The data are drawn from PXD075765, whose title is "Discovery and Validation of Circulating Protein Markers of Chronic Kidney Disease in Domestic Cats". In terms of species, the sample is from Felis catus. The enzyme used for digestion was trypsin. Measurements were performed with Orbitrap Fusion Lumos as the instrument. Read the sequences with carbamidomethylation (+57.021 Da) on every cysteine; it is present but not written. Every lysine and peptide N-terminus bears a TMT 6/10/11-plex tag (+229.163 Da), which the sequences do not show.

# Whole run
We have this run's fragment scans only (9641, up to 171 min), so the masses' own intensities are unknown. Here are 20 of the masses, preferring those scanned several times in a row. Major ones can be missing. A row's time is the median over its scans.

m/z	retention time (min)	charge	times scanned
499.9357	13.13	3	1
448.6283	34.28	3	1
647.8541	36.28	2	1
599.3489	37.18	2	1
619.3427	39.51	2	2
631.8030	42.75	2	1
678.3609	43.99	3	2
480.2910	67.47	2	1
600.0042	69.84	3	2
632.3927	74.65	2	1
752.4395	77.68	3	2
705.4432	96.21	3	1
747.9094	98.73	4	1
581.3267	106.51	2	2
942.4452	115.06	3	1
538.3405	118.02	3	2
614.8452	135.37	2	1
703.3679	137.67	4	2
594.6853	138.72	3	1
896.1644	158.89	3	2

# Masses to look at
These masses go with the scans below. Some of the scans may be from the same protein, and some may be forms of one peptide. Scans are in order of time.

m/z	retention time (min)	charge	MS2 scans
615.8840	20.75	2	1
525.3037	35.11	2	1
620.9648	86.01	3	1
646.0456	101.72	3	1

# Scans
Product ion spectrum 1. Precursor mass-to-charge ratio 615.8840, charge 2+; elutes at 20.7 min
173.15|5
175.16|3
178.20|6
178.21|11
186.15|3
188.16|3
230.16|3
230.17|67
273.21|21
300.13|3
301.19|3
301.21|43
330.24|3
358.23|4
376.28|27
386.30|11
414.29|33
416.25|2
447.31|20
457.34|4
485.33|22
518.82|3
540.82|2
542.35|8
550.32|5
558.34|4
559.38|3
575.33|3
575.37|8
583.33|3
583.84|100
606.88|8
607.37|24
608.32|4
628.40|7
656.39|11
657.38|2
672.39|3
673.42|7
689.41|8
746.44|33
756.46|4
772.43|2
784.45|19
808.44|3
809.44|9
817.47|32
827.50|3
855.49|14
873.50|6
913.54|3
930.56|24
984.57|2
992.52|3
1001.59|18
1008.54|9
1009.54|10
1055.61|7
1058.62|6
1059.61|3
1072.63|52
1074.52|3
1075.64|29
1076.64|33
ID: ALGAGGQAK (confidence 45%) / LAAGGGQAK (confidence 10%) / LAGAGGQAK (confidence 10%) / none of these (confidence 35%)
The peaks leave doubt about the order of one residue pair.
Peak annotations under the best match:
* 230.17 = tag ion
* 273.21 = a1
* 301.21 = b1
* 376.28 = y1
* 386.30 = a2
* 414.29 = b2
* 447.31 = y2
* 542.35 = b4
* 558.34 = y3-NH3
* 575.37 = y3
* 606.88 = prec-H2O(2+)
* 607.37 = prec-NH3(2+)
* 628.40 = a6
* 656.39 = b6
* 672.39 = y5-NH3
* 689.41 = y5
* 756.46 = a7
* 784.45 = b7
* 817.47 = y7
* 855.49 = b8
* 913.54 = y8-NH3
* 930.56 = y8

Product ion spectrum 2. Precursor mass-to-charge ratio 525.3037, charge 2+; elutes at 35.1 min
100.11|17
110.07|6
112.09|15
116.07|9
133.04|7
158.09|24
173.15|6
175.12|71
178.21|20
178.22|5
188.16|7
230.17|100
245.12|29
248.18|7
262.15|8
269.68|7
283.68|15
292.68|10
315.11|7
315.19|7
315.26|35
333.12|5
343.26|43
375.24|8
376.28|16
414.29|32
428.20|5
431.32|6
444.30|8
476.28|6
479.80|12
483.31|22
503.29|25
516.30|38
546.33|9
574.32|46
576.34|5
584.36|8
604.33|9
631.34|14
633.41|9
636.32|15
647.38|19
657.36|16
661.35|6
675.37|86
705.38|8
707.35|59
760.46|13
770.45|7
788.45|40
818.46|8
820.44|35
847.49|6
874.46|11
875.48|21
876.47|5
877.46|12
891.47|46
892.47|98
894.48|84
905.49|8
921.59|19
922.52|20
ID: LACTLSR (confidence 99%)
Peak annotations:
* 112.09 = R-NH3 immonium
* 133.04 = C(cam) immonium
* 158.09 = y1-NH3
* 175.12 = y1
* 230.17 = tag ion
* 245.12 = y2-NH3
* 262.15 = y2
* 315.11 = internal-ACT-H2O
* 315.26 = a1
* 333.12 = internal-ACT
* 343.26 = b1
* 375.24 = y3
* 414.29 = b2
* 476.28 = y4
* 516.30 = prec-H2O(2+)
* 546.33 = a3
* 574.32 = b3
* 636.32 = y5
* 647.38 = a4
* 657.36 = b4-H2O
* 675.37 = b4
* 707.35 = y6
* 760.46 = a5
* 770.45 = b5-H2O
* 788.45 = b5

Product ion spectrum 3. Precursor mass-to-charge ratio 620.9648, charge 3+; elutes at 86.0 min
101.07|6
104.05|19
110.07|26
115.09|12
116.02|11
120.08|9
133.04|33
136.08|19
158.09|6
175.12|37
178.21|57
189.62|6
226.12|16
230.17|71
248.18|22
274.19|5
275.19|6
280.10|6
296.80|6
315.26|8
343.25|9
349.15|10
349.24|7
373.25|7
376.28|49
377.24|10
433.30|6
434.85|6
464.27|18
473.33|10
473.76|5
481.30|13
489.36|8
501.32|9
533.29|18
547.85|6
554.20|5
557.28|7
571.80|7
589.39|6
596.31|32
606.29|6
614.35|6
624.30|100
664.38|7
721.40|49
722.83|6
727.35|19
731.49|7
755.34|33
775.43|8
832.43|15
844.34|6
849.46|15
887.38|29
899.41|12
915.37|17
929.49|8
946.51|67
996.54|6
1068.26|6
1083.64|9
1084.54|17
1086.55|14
ID: FSCMCPQGYQVVR (confidence 99%)
Peak annotations:
* 101.07 = Q immonium
* 104.05 = M immonium
* 120.08 = F immonium
* 133.04 = C(cam) immonium
* 136.08 = Y immonium
* 158.09 = y1-NH3
* 175.12 = y1
* 226.12 = internal-PQ
* 230.17 = tag ion
* 274.19 = y2
* 349.15 = internal-QGY
* 349.24 = a1
* 373.25 = y3
* 377.24 = b1
* 464.27 = b2
* 473.76 = y8(2+)
* 501.32 = y4
* 596.31 = a3
* 606.29 = b3-H2O
* 624.30 = b3
* 664.38 = y5
* 721.40 = y6
* 727.35 = a4
* 755.34 = b4
* 832.43 = y7-NH3
* 849.46 = y7
* 887.38 = a5
* 915.37 = b5
* 929.49 = y8-NH3
* 946.51 = y8

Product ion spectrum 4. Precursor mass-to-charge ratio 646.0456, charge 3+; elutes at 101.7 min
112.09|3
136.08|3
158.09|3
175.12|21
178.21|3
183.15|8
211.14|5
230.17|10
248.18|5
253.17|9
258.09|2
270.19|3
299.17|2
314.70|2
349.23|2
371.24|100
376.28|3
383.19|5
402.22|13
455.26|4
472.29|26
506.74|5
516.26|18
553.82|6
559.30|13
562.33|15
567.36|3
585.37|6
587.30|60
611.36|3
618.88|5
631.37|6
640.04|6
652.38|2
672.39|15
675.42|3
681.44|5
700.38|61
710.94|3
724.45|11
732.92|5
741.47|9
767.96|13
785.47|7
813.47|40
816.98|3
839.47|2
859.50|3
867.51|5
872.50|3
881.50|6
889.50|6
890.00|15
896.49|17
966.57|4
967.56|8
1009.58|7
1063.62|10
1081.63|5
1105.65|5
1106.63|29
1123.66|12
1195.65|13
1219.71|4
ID: GDNALLPIGDLRPVTR (confidence 99%)
Peak annotations:
* 112.09 = R-NH3 immonium
* 158.09 = y1-NH3
* 175.12 = y1
* 183.15 = internal-LP-CO
* 211.14 = internal-LP
* 230.17 = tag ion
* 270.19 = internal-LR
* 299.17 = internal-NAL
* 314.70 = y5(2+)
* 371.24 = y6(2+)
* 383.19 = internal-PIGD
* 402.22 = b2
* 455.26 = y4-NH3
* 472.29 = y4
* 516.26 = b3
* 553.82 = y10-NH3(2+)
* 559.30 = a4
* 562.33 = y10(2+)
* 587.30 = b4
* 611.36 = y5-NH3
* 618.88 = y11(2+)
* 640.04 = prec-H2O(3+)
* 652.38 = internal-PIGDLR
* 672.39 = a5
* 675.42 = y12(2+)
* 700.38 = b5
* 710.94 = y13(2+)
* 724.45 = y6-NH3
* 732.92 = b12(2+)
* 741.47 = y6
* 767.96 = y14(2+)
* 785.47 = a6
* 813.47 = b6
* 839.47 = y7-NH3
* 872.50 = b15-H2O(2+)
* 881.50 = b15(2+)
* 896.49 = y8-NH3
* 1009.58 = y9-NH3
* 1105.65 = y10-H2O
* 1106.63 = y10-NH3
* 1123.66 = y10
* 1195.65 = b10
* 1219.71 = y11-NH3

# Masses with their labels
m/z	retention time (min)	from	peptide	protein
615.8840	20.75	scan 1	ALGAGGQAK (only a guess)	-
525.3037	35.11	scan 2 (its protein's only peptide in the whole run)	LACTLSR	V-set pre-B cell surrogate light chain 1 (A0ABI8AFC0) (rests on one peptide)
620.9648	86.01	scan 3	FSCMCPQGYQVVR	EFEMP1
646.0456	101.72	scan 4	GDNALLPIGDLRPVTR	ICAM1